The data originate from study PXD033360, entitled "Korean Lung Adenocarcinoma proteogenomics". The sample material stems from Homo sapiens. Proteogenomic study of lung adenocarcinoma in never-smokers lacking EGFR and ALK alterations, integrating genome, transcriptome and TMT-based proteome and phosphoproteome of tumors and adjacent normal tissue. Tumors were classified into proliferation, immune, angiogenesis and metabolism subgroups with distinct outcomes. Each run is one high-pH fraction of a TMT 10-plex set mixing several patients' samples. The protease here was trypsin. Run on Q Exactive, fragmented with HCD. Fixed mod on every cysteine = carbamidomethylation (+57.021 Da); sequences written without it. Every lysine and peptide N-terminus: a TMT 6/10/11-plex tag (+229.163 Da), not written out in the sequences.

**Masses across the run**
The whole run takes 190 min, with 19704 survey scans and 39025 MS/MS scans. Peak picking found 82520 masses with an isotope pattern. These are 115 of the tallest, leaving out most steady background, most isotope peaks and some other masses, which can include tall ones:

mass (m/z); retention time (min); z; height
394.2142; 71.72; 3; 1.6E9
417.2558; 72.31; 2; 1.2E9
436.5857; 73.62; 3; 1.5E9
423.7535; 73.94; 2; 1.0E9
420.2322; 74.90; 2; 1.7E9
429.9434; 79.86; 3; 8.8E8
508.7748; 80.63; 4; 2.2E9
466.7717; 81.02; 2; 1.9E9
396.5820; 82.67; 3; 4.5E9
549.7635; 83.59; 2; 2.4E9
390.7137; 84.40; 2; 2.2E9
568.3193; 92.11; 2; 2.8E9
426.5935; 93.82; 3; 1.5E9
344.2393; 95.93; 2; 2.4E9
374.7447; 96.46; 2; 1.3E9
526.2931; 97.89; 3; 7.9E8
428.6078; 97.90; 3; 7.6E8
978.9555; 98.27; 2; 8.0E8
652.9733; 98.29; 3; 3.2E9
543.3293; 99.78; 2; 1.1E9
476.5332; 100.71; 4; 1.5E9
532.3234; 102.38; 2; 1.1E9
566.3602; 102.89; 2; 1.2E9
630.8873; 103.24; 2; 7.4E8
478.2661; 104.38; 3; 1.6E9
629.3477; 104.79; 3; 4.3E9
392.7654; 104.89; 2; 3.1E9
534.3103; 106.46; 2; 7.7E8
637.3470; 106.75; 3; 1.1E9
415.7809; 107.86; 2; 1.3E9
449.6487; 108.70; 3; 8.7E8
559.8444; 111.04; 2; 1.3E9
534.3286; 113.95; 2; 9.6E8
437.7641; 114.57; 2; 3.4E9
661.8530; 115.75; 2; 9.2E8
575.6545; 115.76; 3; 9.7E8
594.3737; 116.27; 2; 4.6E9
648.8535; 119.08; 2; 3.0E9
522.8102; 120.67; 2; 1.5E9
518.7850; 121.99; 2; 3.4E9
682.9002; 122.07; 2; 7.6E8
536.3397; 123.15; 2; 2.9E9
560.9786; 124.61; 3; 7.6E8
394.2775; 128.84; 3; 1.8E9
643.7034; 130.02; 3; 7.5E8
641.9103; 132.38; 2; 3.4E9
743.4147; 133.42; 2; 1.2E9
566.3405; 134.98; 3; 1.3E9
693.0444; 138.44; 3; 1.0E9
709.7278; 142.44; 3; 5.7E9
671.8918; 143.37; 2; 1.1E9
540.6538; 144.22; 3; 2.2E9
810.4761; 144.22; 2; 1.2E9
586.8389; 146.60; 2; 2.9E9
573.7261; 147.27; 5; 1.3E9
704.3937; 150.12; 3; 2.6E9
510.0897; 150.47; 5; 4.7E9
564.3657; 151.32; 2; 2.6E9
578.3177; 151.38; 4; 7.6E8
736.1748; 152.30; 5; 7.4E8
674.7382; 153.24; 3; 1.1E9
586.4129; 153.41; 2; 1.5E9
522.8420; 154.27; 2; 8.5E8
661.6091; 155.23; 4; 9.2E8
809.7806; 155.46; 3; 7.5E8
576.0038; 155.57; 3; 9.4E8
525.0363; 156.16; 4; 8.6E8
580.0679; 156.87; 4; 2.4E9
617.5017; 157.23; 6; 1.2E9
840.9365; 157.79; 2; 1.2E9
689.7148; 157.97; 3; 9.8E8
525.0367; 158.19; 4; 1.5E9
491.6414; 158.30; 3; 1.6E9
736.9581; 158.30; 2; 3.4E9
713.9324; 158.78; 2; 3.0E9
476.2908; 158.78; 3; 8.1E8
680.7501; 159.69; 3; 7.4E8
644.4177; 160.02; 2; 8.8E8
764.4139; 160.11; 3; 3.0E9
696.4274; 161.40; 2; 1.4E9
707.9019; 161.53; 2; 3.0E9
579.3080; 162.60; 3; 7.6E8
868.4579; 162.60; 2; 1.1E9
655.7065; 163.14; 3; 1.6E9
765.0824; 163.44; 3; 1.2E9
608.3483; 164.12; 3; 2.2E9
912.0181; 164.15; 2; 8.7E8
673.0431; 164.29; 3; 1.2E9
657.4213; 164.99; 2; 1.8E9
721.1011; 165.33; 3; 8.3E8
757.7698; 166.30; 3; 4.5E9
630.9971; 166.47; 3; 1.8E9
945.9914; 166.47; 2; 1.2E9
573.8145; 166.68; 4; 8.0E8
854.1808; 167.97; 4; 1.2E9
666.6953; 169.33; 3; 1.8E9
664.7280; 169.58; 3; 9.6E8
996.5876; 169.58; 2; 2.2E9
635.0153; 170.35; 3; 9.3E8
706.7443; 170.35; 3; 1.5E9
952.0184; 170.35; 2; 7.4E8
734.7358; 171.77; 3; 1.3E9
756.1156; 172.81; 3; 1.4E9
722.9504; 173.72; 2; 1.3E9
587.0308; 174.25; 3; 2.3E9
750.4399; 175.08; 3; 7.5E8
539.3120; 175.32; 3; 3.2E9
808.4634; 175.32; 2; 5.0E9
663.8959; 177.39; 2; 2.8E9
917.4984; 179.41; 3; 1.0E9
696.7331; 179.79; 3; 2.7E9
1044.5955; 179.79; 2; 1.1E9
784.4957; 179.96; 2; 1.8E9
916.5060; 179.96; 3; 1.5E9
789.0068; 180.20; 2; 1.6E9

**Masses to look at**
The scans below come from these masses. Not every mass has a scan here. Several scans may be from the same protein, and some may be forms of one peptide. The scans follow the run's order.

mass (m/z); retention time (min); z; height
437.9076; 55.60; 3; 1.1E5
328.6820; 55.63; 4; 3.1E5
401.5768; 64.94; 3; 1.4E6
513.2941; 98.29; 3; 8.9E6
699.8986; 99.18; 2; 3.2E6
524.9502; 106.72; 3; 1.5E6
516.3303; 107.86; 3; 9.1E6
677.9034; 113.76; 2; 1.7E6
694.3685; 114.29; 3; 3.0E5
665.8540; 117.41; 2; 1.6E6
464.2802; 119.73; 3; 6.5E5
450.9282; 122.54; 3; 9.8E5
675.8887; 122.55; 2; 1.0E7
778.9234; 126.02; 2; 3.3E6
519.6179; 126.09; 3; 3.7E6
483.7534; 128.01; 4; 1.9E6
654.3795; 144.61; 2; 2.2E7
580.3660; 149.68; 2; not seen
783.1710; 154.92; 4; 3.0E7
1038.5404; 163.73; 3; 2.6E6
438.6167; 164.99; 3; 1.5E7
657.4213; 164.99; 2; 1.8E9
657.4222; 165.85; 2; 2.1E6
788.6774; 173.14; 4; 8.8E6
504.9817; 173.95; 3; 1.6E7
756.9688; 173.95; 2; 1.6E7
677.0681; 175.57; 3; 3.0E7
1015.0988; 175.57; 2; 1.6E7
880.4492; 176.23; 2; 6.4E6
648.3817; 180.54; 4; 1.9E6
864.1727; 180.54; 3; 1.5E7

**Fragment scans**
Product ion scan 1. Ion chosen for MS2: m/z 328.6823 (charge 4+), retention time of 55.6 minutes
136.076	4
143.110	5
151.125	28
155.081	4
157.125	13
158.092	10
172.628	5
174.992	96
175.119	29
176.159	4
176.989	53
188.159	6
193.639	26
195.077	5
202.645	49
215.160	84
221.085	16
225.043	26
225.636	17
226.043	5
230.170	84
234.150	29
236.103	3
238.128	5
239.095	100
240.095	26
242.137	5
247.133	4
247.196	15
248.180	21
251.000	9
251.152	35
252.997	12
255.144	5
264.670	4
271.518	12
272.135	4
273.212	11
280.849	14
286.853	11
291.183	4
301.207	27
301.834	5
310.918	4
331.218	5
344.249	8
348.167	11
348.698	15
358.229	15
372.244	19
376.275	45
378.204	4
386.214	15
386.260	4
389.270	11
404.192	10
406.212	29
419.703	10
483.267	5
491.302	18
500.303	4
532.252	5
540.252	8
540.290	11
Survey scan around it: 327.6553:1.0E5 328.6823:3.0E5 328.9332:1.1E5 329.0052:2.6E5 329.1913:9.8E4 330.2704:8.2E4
Ion assignments:
mz,ion
175.119,y1
386.214,y4
483.267,y5
242.137,y5^2
540.290,y6
348.698,y7^2
406.212,y8^2
193.639,b1^2
251.152,b2^2
158.092,y1-NH3
255.144,y2-NH3
378.204,b4-NH3^2
230.170,tag ion
Suggested sequence: RN[Deamidated]DRGPGGPR
Match confidence: 95%

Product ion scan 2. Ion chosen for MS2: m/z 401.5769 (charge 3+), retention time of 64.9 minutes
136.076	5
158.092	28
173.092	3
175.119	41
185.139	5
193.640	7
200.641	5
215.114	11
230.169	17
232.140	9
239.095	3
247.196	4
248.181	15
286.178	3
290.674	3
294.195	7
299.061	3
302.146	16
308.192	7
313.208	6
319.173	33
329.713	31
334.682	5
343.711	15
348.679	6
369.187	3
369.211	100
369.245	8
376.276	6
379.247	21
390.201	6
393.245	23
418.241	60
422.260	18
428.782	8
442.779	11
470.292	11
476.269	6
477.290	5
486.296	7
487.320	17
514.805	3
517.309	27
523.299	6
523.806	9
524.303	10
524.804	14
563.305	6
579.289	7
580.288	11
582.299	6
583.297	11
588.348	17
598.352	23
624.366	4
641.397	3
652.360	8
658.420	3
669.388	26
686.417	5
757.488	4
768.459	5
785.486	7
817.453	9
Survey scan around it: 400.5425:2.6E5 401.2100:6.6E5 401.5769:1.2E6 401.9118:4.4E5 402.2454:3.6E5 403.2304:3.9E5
Ion assignments:
mz,ion
175.119,y1
232.140,y2
319.173,y3
418.241,y4
517.309,y5
588.348,y6
817.453,y8
193.640,b1^2
487.320,b2
308.192,b3^2
686.417,b4
343.711,b4^2
785.486,b5
393.245,b5^2
442.779,b6^2
486.296,b7^2
514.805,b8^2
158.092,y1-NH3
215.114,y2-NH3
302.146,y3-NH3
470.292,b2-NH3
598.352,b3-NH3
669.388,b4-NH3
768.459,b5-NH3
477.290,b7-H2O^2
658.420,a4
757.488,a5
286.178,internal VVS
230.169,tag ion
Suggested sequence: RTQAVVSGR
Match confidence: 99%

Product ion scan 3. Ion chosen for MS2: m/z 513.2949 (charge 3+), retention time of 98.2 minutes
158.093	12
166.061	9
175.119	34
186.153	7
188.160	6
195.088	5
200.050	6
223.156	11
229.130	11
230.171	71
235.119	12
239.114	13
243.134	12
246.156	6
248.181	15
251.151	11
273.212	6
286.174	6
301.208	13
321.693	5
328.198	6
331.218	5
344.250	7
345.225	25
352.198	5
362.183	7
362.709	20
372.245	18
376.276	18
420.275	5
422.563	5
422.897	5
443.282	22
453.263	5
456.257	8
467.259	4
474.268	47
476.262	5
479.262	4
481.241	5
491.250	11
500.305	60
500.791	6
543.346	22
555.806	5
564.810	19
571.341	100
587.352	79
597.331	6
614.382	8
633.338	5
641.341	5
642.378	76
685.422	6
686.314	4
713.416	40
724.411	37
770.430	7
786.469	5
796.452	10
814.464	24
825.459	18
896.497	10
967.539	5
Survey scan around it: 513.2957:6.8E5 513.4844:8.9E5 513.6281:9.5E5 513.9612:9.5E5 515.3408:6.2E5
Ion assignments:
mz,ion
175.119,y1
246.156,y2
345.225,y3
474.268,y4
587.352,y5
724.411,y6
362.709,y6^2
825.459,y7
896.497,y8
967.539,y9
301.208,b1
372.245,b2
443.282,b3
500.305,b4
571.341,b5
642.378,b6
713.416,b7
814.464,b8
476.262,b9^2
597.331,b11^2
158.093,y1-NH3
229.130,y2-NH3
328.198,y3-NH3
456.257,y4-H2O
796.452,b8-H2O
467.259,b9-H2O^2
273.212,a1
344.250,a2
543.346,a5
614.382,a6
685.422,a7
786.469,a8
223.156,internal HL-CO
239.114,internal TH
243.134,internal LE
251.151,internal HL
352.198,internal THL
479.262,internal HLEV
481.241,internal THLE
230.171,tag ion
Suggested sequence: AAAGAAATHLEVAR
Match confidence: 99%

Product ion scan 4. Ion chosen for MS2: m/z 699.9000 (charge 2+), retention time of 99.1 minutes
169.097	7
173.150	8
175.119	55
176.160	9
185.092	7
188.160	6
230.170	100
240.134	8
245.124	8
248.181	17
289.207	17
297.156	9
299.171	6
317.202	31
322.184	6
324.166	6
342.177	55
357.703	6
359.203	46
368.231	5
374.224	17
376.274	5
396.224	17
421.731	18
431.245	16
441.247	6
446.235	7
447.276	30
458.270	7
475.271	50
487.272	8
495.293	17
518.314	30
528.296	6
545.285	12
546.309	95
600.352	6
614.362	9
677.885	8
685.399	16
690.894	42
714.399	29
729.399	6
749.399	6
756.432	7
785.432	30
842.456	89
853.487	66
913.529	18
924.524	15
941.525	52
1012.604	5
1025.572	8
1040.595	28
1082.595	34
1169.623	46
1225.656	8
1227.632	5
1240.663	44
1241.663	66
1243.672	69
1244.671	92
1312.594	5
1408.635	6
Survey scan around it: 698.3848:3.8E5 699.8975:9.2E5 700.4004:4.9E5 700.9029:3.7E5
Ion assignments:
mz,ion
175.119,y1
359.203,y3
458.270,y4
614.362,y6
685.399,y7
756.432,y8
853.487,y9
924.524,y10
1025.572,y11
1082.595,y12
317.202,b1
374.224,b2
475.271,b3
546.309,b4
714.399,b6
785.432,b7
842.456,b8
941.525,b9
1040.595,b10
245.124,y2-NH3
342.177,y3-NH3
441.247,y4-NH3
299.171,y6-NH3^2
528.296,b4-H2O
289.207,a1
447.276,a3
518.314,a4
913.529,a9
1012.604,a10
690.894,precursor-H2O^2
169.097,internal AP
185.092,internal PS
240.134,internal APA
297.156,internal PAAG
396.224,internal PAAGV
495.293,internal PAAGVV
230.170,tag ion
Suggested sequence: SGTAPAAGVVPSR
Match confidence: 99%

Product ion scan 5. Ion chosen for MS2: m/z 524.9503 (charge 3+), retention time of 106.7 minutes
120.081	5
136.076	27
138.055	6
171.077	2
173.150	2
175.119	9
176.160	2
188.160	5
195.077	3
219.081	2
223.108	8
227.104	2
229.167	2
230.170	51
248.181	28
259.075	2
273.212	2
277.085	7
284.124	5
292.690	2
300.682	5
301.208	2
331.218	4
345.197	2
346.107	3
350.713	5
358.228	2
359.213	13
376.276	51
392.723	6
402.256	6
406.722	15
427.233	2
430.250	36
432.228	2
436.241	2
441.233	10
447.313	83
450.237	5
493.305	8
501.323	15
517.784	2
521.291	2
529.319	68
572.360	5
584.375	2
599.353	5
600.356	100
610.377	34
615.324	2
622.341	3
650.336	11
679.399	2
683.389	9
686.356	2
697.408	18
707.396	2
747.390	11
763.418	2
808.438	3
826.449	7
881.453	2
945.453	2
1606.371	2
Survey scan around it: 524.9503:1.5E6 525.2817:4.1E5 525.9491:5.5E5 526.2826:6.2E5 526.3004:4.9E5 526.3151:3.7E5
Ion assignments:
mz,ion
376.276,y1
447.313,y2
610.377,y3
697.408,y4
826.449,y5
359.213,b1
430.250,b2
529.319,b3
600.356,b4
747.390,b5
679.399,y4-H2O
808.438,y5-H2O
683.389,b5-CH4SO
945.453,b7-H2O
331.218,a1
402.256,a2
501.323,a3
572.360,a4
219.081,internal AM[Oxidation]
259.075,internal M[Oxidation]E-H2O
277.085,internal M[Oxidation]E
136.076,Y immonium
230.170,tag ion
Suggested sequence: EAVAM[Oxidation]ESYAK
Match confidence: 99%

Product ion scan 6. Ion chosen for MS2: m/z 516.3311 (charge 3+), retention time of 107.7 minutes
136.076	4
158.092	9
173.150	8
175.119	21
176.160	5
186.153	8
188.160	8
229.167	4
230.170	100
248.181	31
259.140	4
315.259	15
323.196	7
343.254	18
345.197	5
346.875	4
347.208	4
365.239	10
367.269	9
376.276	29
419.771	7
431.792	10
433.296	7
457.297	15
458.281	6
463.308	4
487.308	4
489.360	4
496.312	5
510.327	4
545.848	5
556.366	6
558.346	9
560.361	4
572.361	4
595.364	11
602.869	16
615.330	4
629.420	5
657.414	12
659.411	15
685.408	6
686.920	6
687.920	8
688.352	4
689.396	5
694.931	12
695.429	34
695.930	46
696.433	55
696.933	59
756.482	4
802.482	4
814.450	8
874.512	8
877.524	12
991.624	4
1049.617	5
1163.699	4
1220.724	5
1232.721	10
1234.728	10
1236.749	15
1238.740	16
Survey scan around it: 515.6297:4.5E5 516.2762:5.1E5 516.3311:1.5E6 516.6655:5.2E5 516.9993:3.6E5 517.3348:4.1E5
Ion assignments:
mz,ion
376.276,y1
367.269,y2^2
431.792,y3^2
991.624,y4
496.312,y4^2
545.848,y5^2
602.869,y6^2
343.254,b1
457.297,b2
556.366,b3
685.408,b4
814.450,b5
487.308,y4-H2O^2
315.259,a1
657.414,a4
510.327,precursor-H2O^3
230.170,tag ion
Suggested sequence: LNVEEKK
Match confidence: 99%

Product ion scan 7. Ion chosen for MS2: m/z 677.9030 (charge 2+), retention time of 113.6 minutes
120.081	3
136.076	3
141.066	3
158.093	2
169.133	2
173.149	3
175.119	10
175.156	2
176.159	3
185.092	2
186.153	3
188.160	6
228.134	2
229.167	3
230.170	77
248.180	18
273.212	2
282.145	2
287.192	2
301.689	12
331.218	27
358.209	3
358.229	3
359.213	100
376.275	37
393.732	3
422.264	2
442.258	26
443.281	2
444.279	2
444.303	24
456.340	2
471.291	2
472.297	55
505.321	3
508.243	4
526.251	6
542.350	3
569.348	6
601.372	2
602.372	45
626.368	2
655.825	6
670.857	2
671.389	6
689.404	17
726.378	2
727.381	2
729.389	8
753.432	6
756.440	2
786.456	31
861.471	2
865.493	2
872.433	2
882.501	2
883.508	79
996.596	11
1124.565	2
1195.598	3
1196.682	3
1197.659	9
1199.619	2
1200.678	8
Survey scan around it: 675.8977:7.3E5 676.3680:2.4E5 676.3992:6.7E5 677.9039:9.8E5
Ion assignments:
mz,ion
376.275,y1
505.321,y2
602.372,y3
689.404,y4
786.456,y5
393.732,y5^2
883.508,y6
442.258,y6^2
996.596,y7
359.213,b1
472.297,b2
569.348,b3
753.432,b5
671.389,y4-H2O
865.493,y6-H2O
331.218,a1
444.303,a2
185.092,internal PS
282.145,internal PPS
508.243,internal PPSPE
230.170,tag ion
Suggested sequence: ELPPSPEK
Match confidence: 99%

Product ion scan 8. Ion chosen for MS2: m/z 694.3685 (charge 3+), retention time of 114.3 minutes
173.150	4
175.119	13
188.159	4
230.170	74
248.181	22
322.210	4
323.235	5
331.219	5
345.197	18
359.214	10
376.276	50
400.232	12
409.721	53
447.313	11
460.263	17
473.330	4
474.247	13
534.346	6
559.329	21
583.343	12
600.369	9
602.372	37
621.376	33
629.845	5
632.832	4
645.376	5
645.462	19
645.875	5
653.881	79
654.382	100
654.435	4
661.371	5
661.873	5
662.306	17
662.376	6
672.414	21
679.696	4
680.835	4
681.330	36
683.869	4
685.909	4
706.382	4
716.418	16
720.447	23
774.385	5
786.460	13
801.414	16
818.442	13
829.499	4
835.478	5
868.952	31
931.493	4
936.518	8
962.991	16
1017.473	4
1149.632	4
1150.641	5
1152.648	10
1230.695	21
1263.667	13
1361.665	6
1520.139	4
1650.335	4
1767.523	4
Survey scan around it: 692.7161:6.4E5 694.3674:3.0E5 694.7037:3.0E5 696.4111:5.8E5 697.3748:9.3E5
Ion assignments:
mz,ion
376.276,y1
447.313,y2
534.346,y3
621.376,y4
720.447,y5
835.478,y6
936.518,y7
1263.667,y10
868.952,y13^2
345.197,b1
600.369,b3
818.442,b4
409.721,b4^2
1361.665,b9
681.330,b9^2
774.385,b11^2
583.343,b3-NH3
801.414,b4-NH3
474.247,internal VRW[Dioxidation]
230.170,tag ion
Suggested sequence: DVRW[Dioxidation]PTETDVSSAK
Match confidence: 90%

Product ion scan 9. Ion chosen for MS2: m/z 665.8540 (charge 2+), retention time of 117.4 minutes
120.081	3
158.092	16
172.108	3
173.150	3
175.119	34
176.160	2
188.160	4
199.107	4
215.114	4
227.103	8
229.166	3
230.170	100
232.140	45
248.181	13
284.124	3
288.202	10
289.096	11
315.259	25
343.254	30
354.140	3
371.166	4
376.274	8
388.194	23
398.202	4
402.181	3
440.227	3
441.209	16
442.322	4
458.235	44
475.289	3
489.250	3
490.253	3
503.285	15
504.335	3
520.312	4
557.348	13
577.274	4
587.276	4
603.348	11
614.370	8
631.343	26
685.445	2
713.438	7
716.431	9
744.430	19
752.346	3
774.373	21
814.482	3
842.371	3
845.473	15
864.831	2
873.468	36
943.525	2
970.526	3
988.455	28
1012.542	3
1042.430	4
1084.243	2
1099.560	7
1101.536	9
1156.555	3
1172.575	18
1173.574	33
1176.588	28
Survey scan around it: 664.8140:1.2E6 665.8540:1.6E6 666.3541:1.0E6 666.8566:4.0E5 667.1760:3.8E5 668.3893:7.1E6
Ion assignments:
mz,ion
175.119,y1
232.140,y2
458.235,y4
587.276,y5
988.455,y8
343.254,b1
503.285,b2
631.343,b3
744.430,b4
873.468,b5
970.526,b6
1099.560,b7
158.092,y1-NH3
215.114,y2-NH3
440.227,y4-H2O
441.209,y4-NH3
315.259,a1
475.289,a2
603.348,a3
716.431,a4
845.473,a5
199.107,internal EP-CO
227.103,internal EP
284.124,internal PEG
289.096,internal CQ
402.181,internal CQL
230.170,tag ion
Suggested sequence: ICQLEPEGR
Match confidence: 99%

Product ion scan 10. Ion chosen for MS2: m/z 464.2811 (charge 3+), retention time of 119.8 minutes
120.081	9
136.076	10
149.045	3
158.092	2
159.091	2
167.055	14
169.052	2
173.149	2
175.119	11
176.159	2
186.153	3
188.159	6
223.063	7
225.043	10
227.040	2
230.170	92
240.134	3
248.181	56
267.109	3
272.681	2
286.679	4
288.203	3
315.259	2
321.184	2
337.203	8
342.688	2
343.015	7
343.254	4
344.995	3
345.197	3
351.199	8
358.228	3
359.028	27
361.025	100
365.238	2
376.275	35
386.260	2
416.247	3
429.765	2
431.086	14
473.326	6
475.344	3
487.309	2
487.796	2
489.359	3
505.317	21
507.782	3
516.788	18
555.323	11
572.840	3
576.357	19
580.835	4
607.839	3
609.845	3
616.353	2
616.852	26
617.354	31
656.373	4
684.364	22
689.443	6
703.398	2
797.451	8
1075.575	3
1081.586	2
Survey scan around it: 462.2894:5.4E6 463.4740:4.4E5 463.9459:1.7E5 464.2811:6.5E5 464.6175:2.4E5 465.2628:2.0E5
Ion assignments:
mz,ion
376.275,y1
505.317,y2
576.357,y3
689.443,y4
487.796,y6^2
416.247,b1
286.679,b2^2
351.199,b3^2
507.782,b6^2
487.309,y2-H2O
555.323,b2-NH3
684.364,b3-NH3
342.688,b3-NH3^2
797.451,b4-NH3
159.091,W immonium
230.170,tag ion
Suggested sequence: WRELAEK as its M+1 isotope
Match confidence: 99%

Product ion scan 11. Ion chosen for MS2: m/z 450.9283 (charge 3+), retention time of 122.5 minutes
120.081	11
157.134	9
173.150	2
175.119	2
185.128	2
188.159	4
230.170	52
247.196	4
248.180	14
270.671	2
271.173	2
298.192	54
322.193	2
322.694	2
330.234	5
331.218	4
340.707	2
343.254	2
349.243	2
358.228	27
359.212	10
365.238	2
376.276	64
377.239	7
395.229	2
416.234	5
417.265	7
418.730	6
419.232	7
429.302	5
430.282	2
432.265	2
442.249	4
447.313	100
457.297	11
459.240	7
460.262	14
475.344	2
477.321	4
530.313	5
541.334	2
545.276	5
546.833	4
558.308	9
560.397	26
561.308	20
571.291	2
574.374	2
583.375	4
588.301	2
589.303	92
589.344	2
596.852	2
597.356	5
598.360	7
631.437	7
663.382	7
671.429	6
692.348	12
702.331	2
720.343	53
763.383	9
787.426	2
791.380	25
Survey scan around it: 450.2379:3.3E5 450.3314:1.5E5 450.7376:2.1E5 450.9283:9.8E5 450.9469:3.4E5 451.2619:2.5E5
Ion assignments:
mz,ion
376.276,y1
447.313,y2
560.397,y3
631.437,y4
359.212,b1
460.262,b2
589.303,b3
720.343,b4
791.380,b5
429.302,y2-H2O
430.282,y2-NH3
442.249,b2-H2O
571.291,b3-H2O
702.331,b4-H2O
331.218,a1
432.265,a2
561.308,a3
692.348,a4
763.383,a5
157.134,internal AL-CO
185.128,internal AL
230.170,tag ion
Suggested sequence: ETEMALAK
Match confidence: 99%

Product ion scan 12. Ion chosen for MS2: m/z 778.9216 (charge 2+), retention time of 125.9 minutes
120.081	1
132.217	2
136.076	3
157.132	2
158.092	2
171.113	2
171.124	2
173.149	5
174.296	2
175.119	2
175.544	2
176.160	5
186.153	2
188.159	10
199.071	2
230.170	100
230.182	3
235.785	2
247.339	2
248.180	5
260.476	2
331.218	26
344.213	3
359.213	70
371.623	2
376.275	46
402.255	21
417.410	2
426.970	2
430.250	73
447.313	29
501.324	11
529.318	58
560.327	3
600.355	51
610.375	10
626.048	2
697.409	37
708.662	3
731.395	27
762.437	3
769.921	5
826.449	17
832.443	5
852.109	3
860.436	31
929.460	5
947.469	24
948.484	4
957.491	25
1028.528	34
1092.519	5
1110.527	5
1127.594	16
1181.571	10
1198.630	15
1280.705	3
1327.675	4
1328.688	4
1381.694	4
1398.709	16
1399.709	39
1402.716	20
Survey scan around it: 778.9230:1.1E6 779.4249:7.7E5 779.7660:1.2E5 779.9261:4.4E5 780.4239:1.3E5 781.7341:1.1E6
Relative to scan 5, the neutral mass is about 16.00 Da lighter. Recurring here: that scan's b2, b3, b4, y1, y2, y3, y4 and y5. Shifted by that mass: that scan's b5 to 731.395.
Ion assignments:
mz,ion
376.275,y1
447.313,y2
610.375,y3
697.409,y4
826.449,y5
957.491,y6
1028.528,y7
1127.594,y8
1198.630,y9
359.213,b1
430.250,b2
529.318,b3
600.355,b4
731.395,b5
860.436,b6
947.469,b7
1110.527,b8
1181.571,b9
929.460,b7-H2O
1092.519,b8-H2O
331.218,a1
402.255,a2
501.324,a3
832.443,a6
769.921,precursor-H2O^2
171.113,internal AV
136.076,Y immonium
230.170,tag ion
Suggested sequence: EAVAMESYAK
Match confidence: 99%

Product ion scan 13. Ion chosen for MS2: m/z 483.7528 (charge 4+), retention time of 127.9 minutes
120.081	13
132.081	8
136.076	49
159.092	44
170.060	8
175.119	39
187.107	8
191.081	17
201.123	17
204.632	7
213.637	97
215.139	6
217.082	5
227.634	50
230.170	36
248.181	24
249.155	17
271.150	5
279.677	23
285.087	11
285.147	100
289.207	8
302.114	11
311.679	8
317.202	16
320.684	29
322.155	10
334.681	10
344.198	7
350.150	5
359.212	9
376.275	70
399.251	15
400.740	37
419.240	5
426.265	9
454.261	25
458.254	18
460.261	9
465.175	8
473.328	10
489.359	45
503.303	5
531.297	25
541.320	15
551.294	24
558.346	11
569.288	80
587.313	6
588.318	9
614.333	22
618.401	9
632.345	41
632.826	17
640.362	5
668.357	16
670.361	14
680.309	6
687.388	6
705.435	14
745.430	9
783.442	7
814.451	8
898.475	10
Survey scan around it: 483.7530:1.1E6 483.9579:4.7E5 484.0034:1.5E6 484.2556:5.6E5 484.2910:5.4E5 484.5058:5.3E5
Ion assignments:
mz,ion
175.119,y1
558.346,y5
279.677,y5^2
687.388,y6
344.198,y6^2
400.740,y7^2
458.254,y8^2
551.294,y9^2
632.826,y10^2
317.202,b1
454.261,b2
227.634,b2^2
569.288,b3
285.147,b3^2
668.357,b4
334.681,b4^2
541.320,y5-NH3
670.361,y6-NH3
783.442,y7-NH3
898.475,y8-NH3
289.207,a1
426.265,a2
640.362,a4
302.114,internal WD
322.155,internal YW-CO
350.150,internal YW
465.175,internal YWD
136.076,Y immonium
159.092,W immonium
230.170,tag ion
Suggested sequence: SHDVYWDIEGAVRR
Match confidence: 99%

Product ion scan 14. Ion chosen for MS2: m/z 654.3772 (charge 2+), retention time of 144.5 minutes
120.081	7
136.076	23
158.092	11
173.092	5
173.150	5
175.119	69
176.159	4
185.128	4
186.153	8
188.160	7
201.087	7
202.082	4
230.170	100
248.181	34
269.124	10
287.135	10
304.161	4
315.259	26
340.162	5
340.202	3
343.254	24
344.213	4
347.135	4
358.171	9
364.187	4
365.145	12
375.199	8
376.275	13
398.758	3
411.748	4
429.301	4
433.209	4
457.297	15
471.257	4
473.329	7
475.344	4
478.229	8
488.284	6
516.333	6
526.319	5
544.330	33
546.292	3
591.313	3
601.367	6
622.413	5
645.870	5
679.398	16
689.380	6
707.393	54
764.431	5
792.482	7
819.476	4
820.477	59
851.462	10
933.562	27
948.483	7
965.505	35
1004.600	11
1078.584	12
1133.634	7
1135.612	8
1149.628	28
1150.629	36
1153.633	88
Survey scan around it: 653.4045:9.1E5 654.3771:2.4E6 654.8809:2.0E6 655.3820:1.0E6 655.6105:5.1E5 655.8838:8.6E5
Ion assignments:
mz,ion
175.119,y1
304.161,y2
375.199,y3
488.284,y4
601.367,y5
764.431,y6
851.462,y7
965.505,y8
343.254,b1
457.297,b2
544.330,b3
707.393,b4
820.477,b5
933.562,b6
1004.600,b7
1133.634,b8
158.092,y1-NH3
287.135,y2-NH3
358.171,y3-NH3
471.257,y4-NH3
948.483,y8-NH3
526.319,b3-H2O
689.380,b4-H2O
315.259,a1
429.301,a2
516.333,a3
679.398,a4
792.482,a5
645.870,precursor-NH3^2
173.092,internal AE-CO
185.128,internal LA
201.087,internal AE
202.082,internal NS
347.135,internal NSY-H2O
364.187,internal SYL
365.145,internal NSY
478.229,internal NSYL
136.076,Y immonium
230.170,tag ion
Suggested sequence: INSYLLAER
Match confidence: 99%

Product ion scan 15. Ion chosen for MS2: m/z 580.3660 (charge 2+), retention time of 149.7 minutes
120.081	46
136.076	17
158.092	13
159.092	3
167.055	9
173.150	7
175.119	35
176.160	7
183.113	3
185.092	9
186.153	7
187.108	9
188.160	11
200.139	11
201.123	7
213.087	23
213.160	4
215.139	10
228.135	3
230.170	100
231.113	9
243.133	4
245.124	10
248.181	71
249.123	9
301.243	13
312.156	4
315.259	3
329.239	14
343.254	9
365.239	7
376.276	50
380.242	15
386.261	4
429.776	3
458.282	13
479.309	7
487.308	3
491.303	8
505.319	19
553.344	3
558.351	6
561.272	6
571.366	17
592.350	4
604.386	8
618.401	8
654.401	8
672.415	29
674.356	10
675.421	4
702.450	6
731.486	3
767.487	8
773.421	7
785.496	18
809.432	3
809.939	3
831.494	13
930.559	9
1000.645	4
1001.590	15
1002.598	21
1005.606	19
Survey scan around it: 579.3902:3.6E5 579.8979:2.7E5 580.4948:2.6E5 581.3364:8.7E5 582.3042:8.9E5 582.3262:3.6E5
Ion assignments:
mz,ion
175.119,y1
702.450,y6
831.494,y7
329.239,b1
458.282,b2
571.366,b3
672.415,b4
785.496,b5
158.092,y1-NH3
245.124,y2-NH3
654.401,b4-H2O
767.487,b5-H2O
301.243,a1
230.170,tag ion
Suggested sequence: VELTLISR
Match confidence: 85%

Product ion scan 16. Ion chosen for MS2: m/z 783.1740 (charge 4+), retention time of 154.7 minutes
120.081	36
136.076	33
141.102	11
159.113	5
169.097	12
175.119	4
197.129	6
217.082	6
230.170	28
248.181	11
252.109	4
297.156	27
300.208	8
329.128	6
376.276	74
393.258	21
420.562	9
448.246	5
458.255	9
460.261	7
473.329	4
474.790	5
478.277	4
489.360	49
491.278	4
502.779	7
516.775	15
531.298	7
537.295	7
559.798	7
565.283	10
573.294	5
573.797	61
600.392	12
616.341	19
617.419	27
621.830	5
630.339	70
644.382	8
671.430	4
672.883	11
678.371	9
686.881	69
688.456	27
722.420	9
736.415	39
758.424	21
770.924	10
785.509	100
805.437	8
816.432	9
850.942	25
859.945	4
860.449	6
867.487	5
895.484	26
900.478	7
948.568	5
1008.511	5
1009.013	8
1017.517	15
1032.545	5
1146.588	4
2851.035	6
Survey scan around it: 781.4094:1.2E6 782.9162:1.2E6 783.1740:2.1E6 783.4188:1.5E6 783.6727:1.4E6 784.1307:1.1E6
Ion assignments:
mz,ion
376.276,y1
489.360,y2
617.419,y3
688.456,y4
785.509,y5
393.258,y5^2
948.568,y6
474.790,y6^2
460.261,b2
531.298,b3
644.382,b4
758.424,b5
895.484,b6
448.246,b6^2
1032.545,b7
516.775,b7^2
1146.588,b8
573.797,b8^2
630.339,b9^2
420.562,b9^3
686.881,b10^2
458.255,b10^3
736.415,b11^2
491.278,b11^3
816.432,b12^2
859.945,b13^2
1017.517,b16^2
600.392,y3-NH3
671.430,y4-NH3
565.283,b8-NH3^2
621.830,b9-NH3^2
678.371,b10-NH3^2
850.942,b13-H2O^2
900.478,b14-H2O^2
1008.511,b16-H2O^2
1009.013,b16-NH3^2
867.487,a6
141.102,internal PA-CO
169.097,internal PA
217.082,internal TD
252.109,internal NH
297.156,internal PAQ
478.277,internal HNLL
120.081,F immonium
136.076,Y immonium
230.170,tag ion
860.449,b13^2 M+1
Suggested sequence: TEALNHHNLLVCSVTDFYPAQIK as its M+1 isotope
Match confidence: 99%

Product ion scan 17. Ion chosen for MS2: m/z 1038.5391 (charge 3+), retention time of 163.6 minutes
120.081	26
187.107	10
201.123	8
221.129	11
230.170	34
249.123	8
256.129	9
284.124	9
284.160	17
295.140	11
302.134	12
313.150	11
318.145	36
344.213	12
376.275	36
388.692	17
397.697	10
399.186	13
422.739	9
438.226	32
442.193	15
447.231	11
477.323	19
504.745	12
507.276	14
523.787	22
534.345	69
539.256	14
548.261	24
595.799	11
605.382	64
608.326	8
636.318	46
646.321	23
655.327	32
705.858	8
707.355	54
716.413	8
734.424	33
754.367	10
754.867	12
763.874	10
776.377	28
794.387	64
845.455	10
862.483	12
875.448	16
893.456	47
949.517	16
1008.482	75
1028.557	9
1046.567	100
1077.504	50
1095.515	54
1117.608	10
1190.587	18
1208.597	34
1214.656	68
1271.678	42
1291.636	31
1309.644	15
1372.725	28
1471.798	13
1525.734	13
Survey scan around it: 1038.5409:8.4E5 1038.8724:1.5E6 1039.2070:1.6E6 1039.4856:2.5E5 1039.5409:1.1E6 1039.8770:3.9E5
Ion assignments:
mz,ion
376.275,y1
477.323,y2
534.345,y3
605.382,y4
734.424,y5
862.483,y6
949.517,y7
1046.567,y8
523.787,y8^2
1117.608,y9
1214.656,y10
1271.678,y11
1372.725,y12
1471.798,y13
344.213,b1
507.276,b2
636.318,b3
707.355,b4
794.387,b5
893.456,b6
1008.482,b7
1095.515,b8
1208.597,b9
1309.644,b10
716.413,y5-H2O
845.455,y6-NH3
422.739,y6-H2O^2
1028.557,y8-H2O
776.377,b5-H2O
875.448,b6-H2O
1077.504,b8-H2O
1190.587,b9-H2O
1291.636,b10-H2O
1525.734,b12-H2O
608.326,a3
187.107,internal SV
201.123,internal SL
221.129,internal TF-CO
249.123,internal TF
256.129,internal TGP
284.124,internal SVD-H2O
295.140,internal PSQ-H2O
302.134,internal SVD
313.150,internal PSQ
442.193,internal PSQE
120.081,F immonium
230.170,tag ion
Suggested sequence: NYEASVDSLTFSVVTGPAPSQEAGTK
Match confidence: 99%

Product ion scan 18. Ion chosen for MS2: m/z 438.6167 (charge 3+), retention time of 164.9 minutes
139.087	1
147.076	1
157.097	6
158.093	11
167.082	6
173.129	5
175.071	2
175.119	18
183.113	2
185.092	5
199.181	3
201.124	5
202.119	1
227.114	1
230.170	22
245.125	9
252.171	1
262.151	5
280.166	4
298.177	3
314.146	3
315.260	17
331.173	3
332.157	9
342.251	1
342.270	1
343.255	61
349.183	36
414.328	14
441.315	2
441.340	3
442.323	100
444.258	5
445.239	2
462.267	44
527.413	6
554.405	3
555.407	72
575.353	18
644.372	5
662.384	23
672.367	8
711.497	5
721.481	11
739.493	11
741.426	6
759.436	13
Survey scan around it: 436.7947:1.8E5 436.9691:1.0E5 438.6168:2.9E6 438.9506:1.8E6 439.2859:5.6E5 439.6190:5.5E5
Ion assignments:
mz,ion
175.119,y1
262.151,y2
349.183,y3
462.267,y4
575.353,y5
662.384,y6
759.436,y7
343.255,b1
442.323,b2
555.407,b3
739.493,b5
158.093,y1-NH3
245.125,y2-NH3
331.173,y3-H2O
332.157,y3-NH3
444.258,y4-H2O
445.239,y4-NH3
644.372,y6-H2O
741.426,y7-H2O
721.481,b5-H2O
315.260,a1
414.328,a2
527.413,a3
711.497,a5
147.076,internal SS-CO
157.097,internal PS-CO
167.082,internal PS-H2O
173.129,internal SL-CO
175.071,internal SS
183.113,internal SL-H2O
185.092,internal PS
201.124,internal SL
280.166,internal LPS-H2O
298.177,internal LPS
230.170,tag ion
Suggested sequence: LVLPSLISSR
Match confidence: 99%

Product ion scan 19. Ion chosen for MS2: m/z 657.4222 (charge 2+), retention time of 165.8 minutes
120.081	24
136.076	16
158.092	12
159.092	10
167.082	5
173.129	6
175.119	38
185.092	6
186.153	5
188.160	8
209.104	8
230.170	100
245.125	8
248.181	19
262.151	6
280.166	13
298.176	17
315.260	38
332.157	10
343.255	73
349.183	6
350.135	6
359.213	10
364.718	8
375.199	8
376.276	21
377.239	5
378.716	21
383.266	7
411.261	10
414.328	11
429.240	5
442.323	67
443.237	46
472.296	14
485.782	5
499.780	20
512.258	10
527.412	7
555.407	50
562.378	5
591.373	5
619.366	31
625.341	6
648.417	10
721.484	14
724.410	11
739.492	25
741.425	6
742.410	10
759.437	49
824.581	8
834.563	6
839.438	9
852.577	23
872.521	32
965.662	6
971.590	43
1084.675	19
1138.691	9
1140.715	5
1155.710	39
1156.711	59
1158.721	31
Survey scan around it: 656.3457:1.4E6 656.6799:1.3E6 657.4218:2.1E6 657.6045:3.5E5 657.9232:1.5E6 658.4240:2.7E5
The same neutral mass as scan 18, at another charge. The peaks in common include scan 18's b1, b2, b3, b5, y1, y2, y3 and y7.
Ion assignments:
mz,ion
175.119,y1
262.151,y2
349.183,y3
759.437,y7
872.521,y8
971.590,y9
343.255,b1
442.323,b2
555.407,b3
739.492,b5
852.577,b6
965.662,b7
158.092,y1-NH3
245.125,y2-NH3
332.157,y3-NH3
741.425,y7-H2O
742.410,y7-NH3
721.484,b5-H2O
834.563,b6-H2O
315.260,a1
414.328,a2
527.412,a3
824.581,a6
648.417,precursor-H2O^2
167.082,internal PS-H2O
185.092,internal PS
280.166,internal LPS-H2O
298.176,internal LPS
411.261,internal LPSL
230.170,tag ion
Suggested sequence: LVLPSLISSR
Match confidence: 99%

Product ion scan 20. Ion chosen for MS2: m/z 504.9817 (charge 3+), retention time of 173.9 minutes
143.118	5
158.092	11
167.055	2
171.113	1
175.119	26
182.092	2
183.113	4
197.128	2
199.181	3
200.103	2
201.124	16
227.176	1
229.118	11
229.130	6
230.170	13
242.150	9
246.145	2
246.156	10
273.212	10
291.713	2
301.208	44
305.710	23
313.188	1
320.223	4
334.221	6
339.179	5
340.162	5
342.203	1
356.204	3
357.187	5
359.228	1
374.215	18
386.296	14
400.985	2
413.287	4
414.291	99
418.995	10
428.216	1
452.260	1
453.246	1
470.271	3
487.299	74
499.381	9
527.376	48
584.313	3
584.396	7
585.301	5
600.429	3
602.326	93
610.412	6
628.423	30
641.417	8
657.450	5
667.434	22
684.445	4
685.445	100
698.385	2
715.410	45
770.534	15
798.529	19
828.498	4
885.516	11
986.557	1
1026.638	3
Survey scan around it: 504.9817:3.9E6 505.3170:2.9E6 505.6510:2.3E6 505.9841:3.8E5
Ion assignments:
mz,ion
175.119,y1
246.156,y2
374.215,y3
487.299,y4
602.326,y5
715.410,y6
828.498,y7
885.516,y8
986.557,y9
301.208,b1
414.291,b2
527.376,b3
628.423,b4
685.445,b5
798.529,b6
1026.638,b8
158.092,y1-NH3
229.130,y2-NH3
356.204,y3-H2O
357.187,y3-NH3
470.271,y4-NH3
584.313,y5-H2O
585.301,y5-NH3
698.385,y6-NH3
610.412,b4-H2O
667.434,b5-H2O
273.212,a1
386.296,a2
499.381,a3
600.429,a4
657.450,a5
770.534,a6
143.118,internal GL-CO
171.113,internal GL
199.181,internal LL-CO
200.103,internal QA
201.124,internal LD-CO
227.176,internal LL
229.118,internal LD
242.150,internal LQ
313.188,internal LQA
342.203,internal LLD
428.216,internal DLQA
230.170,tag ion
Suggested sequence: ALLTGLLDLQAR
Match confidence: 99%

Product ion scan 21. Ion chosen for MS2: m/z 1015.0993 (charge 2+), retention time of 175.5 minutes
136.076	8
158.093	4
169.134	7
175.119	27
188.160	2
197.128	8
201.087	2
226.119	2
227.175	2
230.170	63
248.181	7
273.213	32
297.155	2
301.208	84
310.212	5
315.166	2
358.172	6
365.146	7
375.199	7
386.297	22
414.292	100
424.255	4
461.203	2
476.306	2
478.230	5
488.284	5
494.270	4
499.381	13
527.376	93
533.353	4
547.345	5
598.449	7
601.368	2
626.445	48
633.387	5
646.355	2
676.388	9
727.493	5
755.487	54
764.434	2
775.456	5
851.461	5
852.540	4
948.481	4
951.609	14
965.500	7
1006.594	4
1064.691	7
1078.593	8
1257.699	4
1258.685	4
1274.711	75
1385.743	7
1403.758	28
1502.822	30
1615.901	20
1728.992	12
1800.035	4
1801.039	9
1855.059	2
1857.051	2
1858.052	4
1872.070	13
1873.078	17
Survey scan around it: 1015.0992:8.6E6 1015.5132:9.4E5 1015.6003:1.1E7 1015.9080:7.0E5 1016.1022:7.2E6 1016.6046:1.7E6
Against scan 14, this peptide measures about 721.44 Da heavier. The peaks in common include scan 14's y1, y3, y4, y5, y6, y7 and y8. Moved by the same mass: scan 14's b1 to 1064.691 (b8 here).
Ion assignments:
mz,ion
175.119,y1
375.199,y3
488.284,y4
601.368,y5
764.434,y6
851.461,y7
965.500,y8
1078.593,y9
1274.711,y11
1403.758,y12
1502.822,y13
1615.901,y14
1728.992,y15
301.208,b1
414.292,b2
527.376,b3
626.445,b4
755.487,b5
852.540,b6
951.609,b7
1064.691,b8
158.093,y1-NH3
358.172,y3-NH3
948.481,y8-NH3
1385.743,y12-H2O
273.213,a1
386.297,a2
499.381,a3
598.449,a4
727.493,a5
1006.594,precursor-NH3^2
169.134,internal PV-CO
197.128,internal PV
201.087,internal AE
227.175,internal LL
297.155,internal INS-H2O
310.212,internal PVI
315.166,internal INS
365.146,internal NSY
424.255,internal PVIN
478.230,internal INSY
136.076,Y immonium
230.170,tag ion
Suggested sequence: ALLVEPVINSYLLAER
Match confidence: 99%

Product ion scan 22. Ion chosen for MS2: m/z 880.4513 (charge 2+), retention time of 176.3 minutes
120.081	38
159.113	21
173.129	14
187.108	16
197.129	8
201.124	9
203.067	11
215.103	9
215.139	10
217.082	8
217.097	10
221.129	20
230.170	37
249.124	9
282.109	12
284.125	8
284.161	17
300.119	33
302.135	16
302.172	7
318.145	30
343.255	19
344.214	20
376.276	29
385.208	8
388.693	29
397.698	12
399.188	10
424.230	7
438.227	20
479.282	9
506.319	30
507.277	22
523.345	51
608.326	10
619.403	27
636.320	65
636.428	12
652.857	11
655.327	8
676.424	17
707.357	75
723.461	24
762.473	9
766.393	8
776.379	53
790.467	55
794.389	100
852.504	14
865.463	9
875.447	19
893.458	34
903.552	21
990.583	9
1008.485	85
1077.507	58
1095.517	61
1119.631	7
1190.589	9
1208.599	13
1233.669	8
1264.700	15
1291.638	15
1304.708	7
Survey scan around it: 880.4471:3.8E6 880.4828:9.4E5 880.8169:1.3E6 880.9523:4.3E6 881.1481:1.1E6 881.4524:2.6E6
Compared with scan 17, this peptide measures about 1353.71 Da lighter. Shared peaks include scan 17's b2, b3, b4, b5, b6, b7, b8 and b9.
Ion assignments:
mz,ion
344.214,b1
507.277,b2
636.320,b3
707.357,b4
794.389,b5
893.458,b6
1008.485,b7
1095.517,b8
1208.599,b9
776.379,b5-H2O
875.447,b6-H2O
1077.507,b8-H2O
1190.589,b9-H2O
1291.638,b10-H2O
479.282,a2
608.326,a3
766.393,a5
865.463,a6
159.113,internal SV-CO
173.129,internal SL-CO
187.108,internal SV
197.129,internal LT-H2O
201.124,internal SL
203.067,internal DS
215.103,internal VD
215.139,internal LT
221.129,internal TF-CO
249.124,internal TF
284.125,internal SVD-H2O
284.161,internal SLT-H2O
302.135,internal SVD
302.172,internal SLT
120.081,F immonium
230.170,tag ion
Suggested sequence: NYEASVDSLTFSVV
Match confidence: 99%

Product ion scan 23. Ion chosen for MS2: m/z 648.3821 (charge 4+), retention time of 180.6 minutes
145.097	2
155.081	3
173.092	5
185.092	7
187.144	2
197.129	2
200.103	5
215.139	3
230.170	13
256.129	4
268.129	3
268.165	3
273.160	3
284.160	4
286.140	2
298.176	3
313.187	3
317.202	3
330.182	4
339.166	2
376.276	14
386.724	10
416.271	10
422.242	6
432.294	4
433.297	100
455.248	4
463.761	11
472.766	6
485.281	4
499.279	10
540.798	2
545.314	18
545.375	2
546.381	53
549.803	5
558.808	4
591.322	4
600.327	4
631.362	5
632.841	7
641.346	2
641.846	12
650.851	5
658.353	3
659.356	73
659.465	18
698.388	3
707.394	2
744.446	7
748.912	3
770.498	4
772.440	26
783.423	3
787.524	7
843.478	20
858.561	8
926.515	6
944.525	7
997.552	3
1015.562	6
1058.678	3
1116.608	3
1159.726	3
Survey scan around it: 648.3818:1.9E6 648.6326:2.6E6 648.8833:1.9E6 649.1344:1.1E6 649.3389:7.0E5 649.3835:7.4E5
Ion assignments:
mz,ion
376.276,y1
433.297,y2
546.381,y3
659.465,y4
787.524,y5
858.561,y6
1058.678,y8
1159.726,y9
317.202,b1
416.271,b2
545.314,b3
659.356,b4
772.440,b5
843.478,b6
944.525,b7
1015.562,b8
1116.608,b9
770.498,y5-NH3
641.346,b4-H2O
926.515,b7-H2O
997.552,b8-H2O
631.362,a4
744.446,a5
145.097,internal AT-CO
155.081,internal AT-H2O
173.092,internal AT
187.144,internal TL-CO
197.129,internal TL-H2O
200.103,internal AQ
215.139,internal TL
313.187,internal LAQ
230.170,tag ion
Suggested sequence: SVENLATATTTLTSLAQLLGK
Match confidence: 99%

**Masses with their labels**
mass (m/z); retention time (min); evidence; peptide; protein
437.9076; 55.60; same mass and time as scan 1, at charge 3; RN[Deamidated]DRGPGGPR; G3BP2
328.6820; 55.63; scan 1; RN[Deamidated]DRGPGGPR; G3BP2
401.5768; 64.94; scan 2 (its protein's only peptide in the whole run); RTQAVVSGR; YTHDC1 (rests on one peptide)
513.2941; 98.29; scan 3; AAAGAAATHLEVAR; PIGS
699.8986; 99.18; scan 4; SGTAPAAGVVPSR; MAP4
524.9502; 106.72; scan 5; EAVAM[Oxidation]ESYAK; CCT2
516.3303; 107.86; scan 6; LNVEEKK; G3BP2 (or a close relative)
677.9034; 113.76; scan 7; ELPPSPEK; MAP4
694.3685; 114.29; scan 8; DVRW[Dioxidation]PTETDVSSAK; MAP4
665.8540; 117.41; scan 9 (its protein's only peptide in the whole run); ICQLEPEGR; SYNE3 (rests on one peptide)
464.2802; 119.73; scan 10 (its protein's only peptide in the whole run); WRELAEK as its M+1 isotope; SH3BP4 (or a close relative) (rests on one peptide)
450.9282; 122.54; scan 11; ETEMALAK; MAP4
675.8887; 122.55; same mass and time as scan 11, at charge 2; ETEMALAK; MAP4
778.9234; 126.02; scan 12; EAVAMESYAK; CCT2
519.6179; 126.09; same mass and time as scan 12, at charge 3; EAVAMESYAK; CCT2
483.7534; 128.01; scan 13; SHDVYWDIEGAVRR; PIGS
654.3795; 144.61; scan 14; INSYLLAER; TGM2
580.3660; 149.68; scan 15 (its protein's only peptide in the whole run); VELTLISR; SENP7 (rests on one peptide)
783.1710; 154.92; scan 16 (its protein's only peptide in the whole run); TEALNHHNLLVCSVTDFYPAQIK as its M+1 isotope; HLA-DQB1 (or a close relative) (rests on one peptide)
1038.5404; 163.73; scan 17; NYEASVDSLTFSVVTGPAPSQEAGTK; TGM2
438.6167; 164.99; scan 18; LVLPSLISSR; SELENBP1
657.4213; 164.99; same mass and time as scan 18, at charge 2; LVLPSLISSR; SELENBP1
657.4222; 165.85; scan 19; LVLPSLISSR; SELENBP1
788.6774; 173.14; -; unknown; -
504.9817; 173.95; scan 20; ALLTGLLDLQAR; ABAT
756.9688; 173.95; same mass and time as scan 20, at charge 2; ALLTGLLDLQAR; ABAT
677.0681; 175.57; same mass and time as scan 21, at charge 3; ALLVEPVINSYLLAER; TGM2
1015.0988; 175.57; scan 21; ALLVEPVINSYLLAER; TGM2
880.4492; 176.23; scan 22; NYEASVDSLTFSVV; TGM2
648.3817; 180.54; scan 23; SVENLATATTTLTSLAQLLGK; PIGS
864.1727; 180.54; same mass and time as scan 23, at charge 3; SVENLATATTTLTSLAQLLGK; PIGS

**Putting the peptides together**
- Scans 1 and 6: 2 peptides of Ras GTPase-activating protein-binding protein 2 (G3BP2, Q9UN86). These scans cover residues 402-408 and 429-438 of its 482 residues. 1 of the peptides could also come from a close relative.
- Scans 3, 13 and 23: 3 peptides of GPI-anchor transamidase component PIGS (PIGS, Q96S52). These scans cover residues 2-15, 240-253 and 431-451 of its 555 residues.
- Scans 4, 7, 8 and 11: 4 peptides of Microtubule-associated protein 4 (MAP4, P27816). These scans cover residues 255-262, 319-332, 692-699 and 876-888 of its 1152 residues.
- Scans 14, 17, 21 and 22: 4 peptides of Protein-glutamine gamma-glutamyltransferase 2 (TGM2, P21980). These scans cover residues 49-74 and 565-580 of its 687 residues.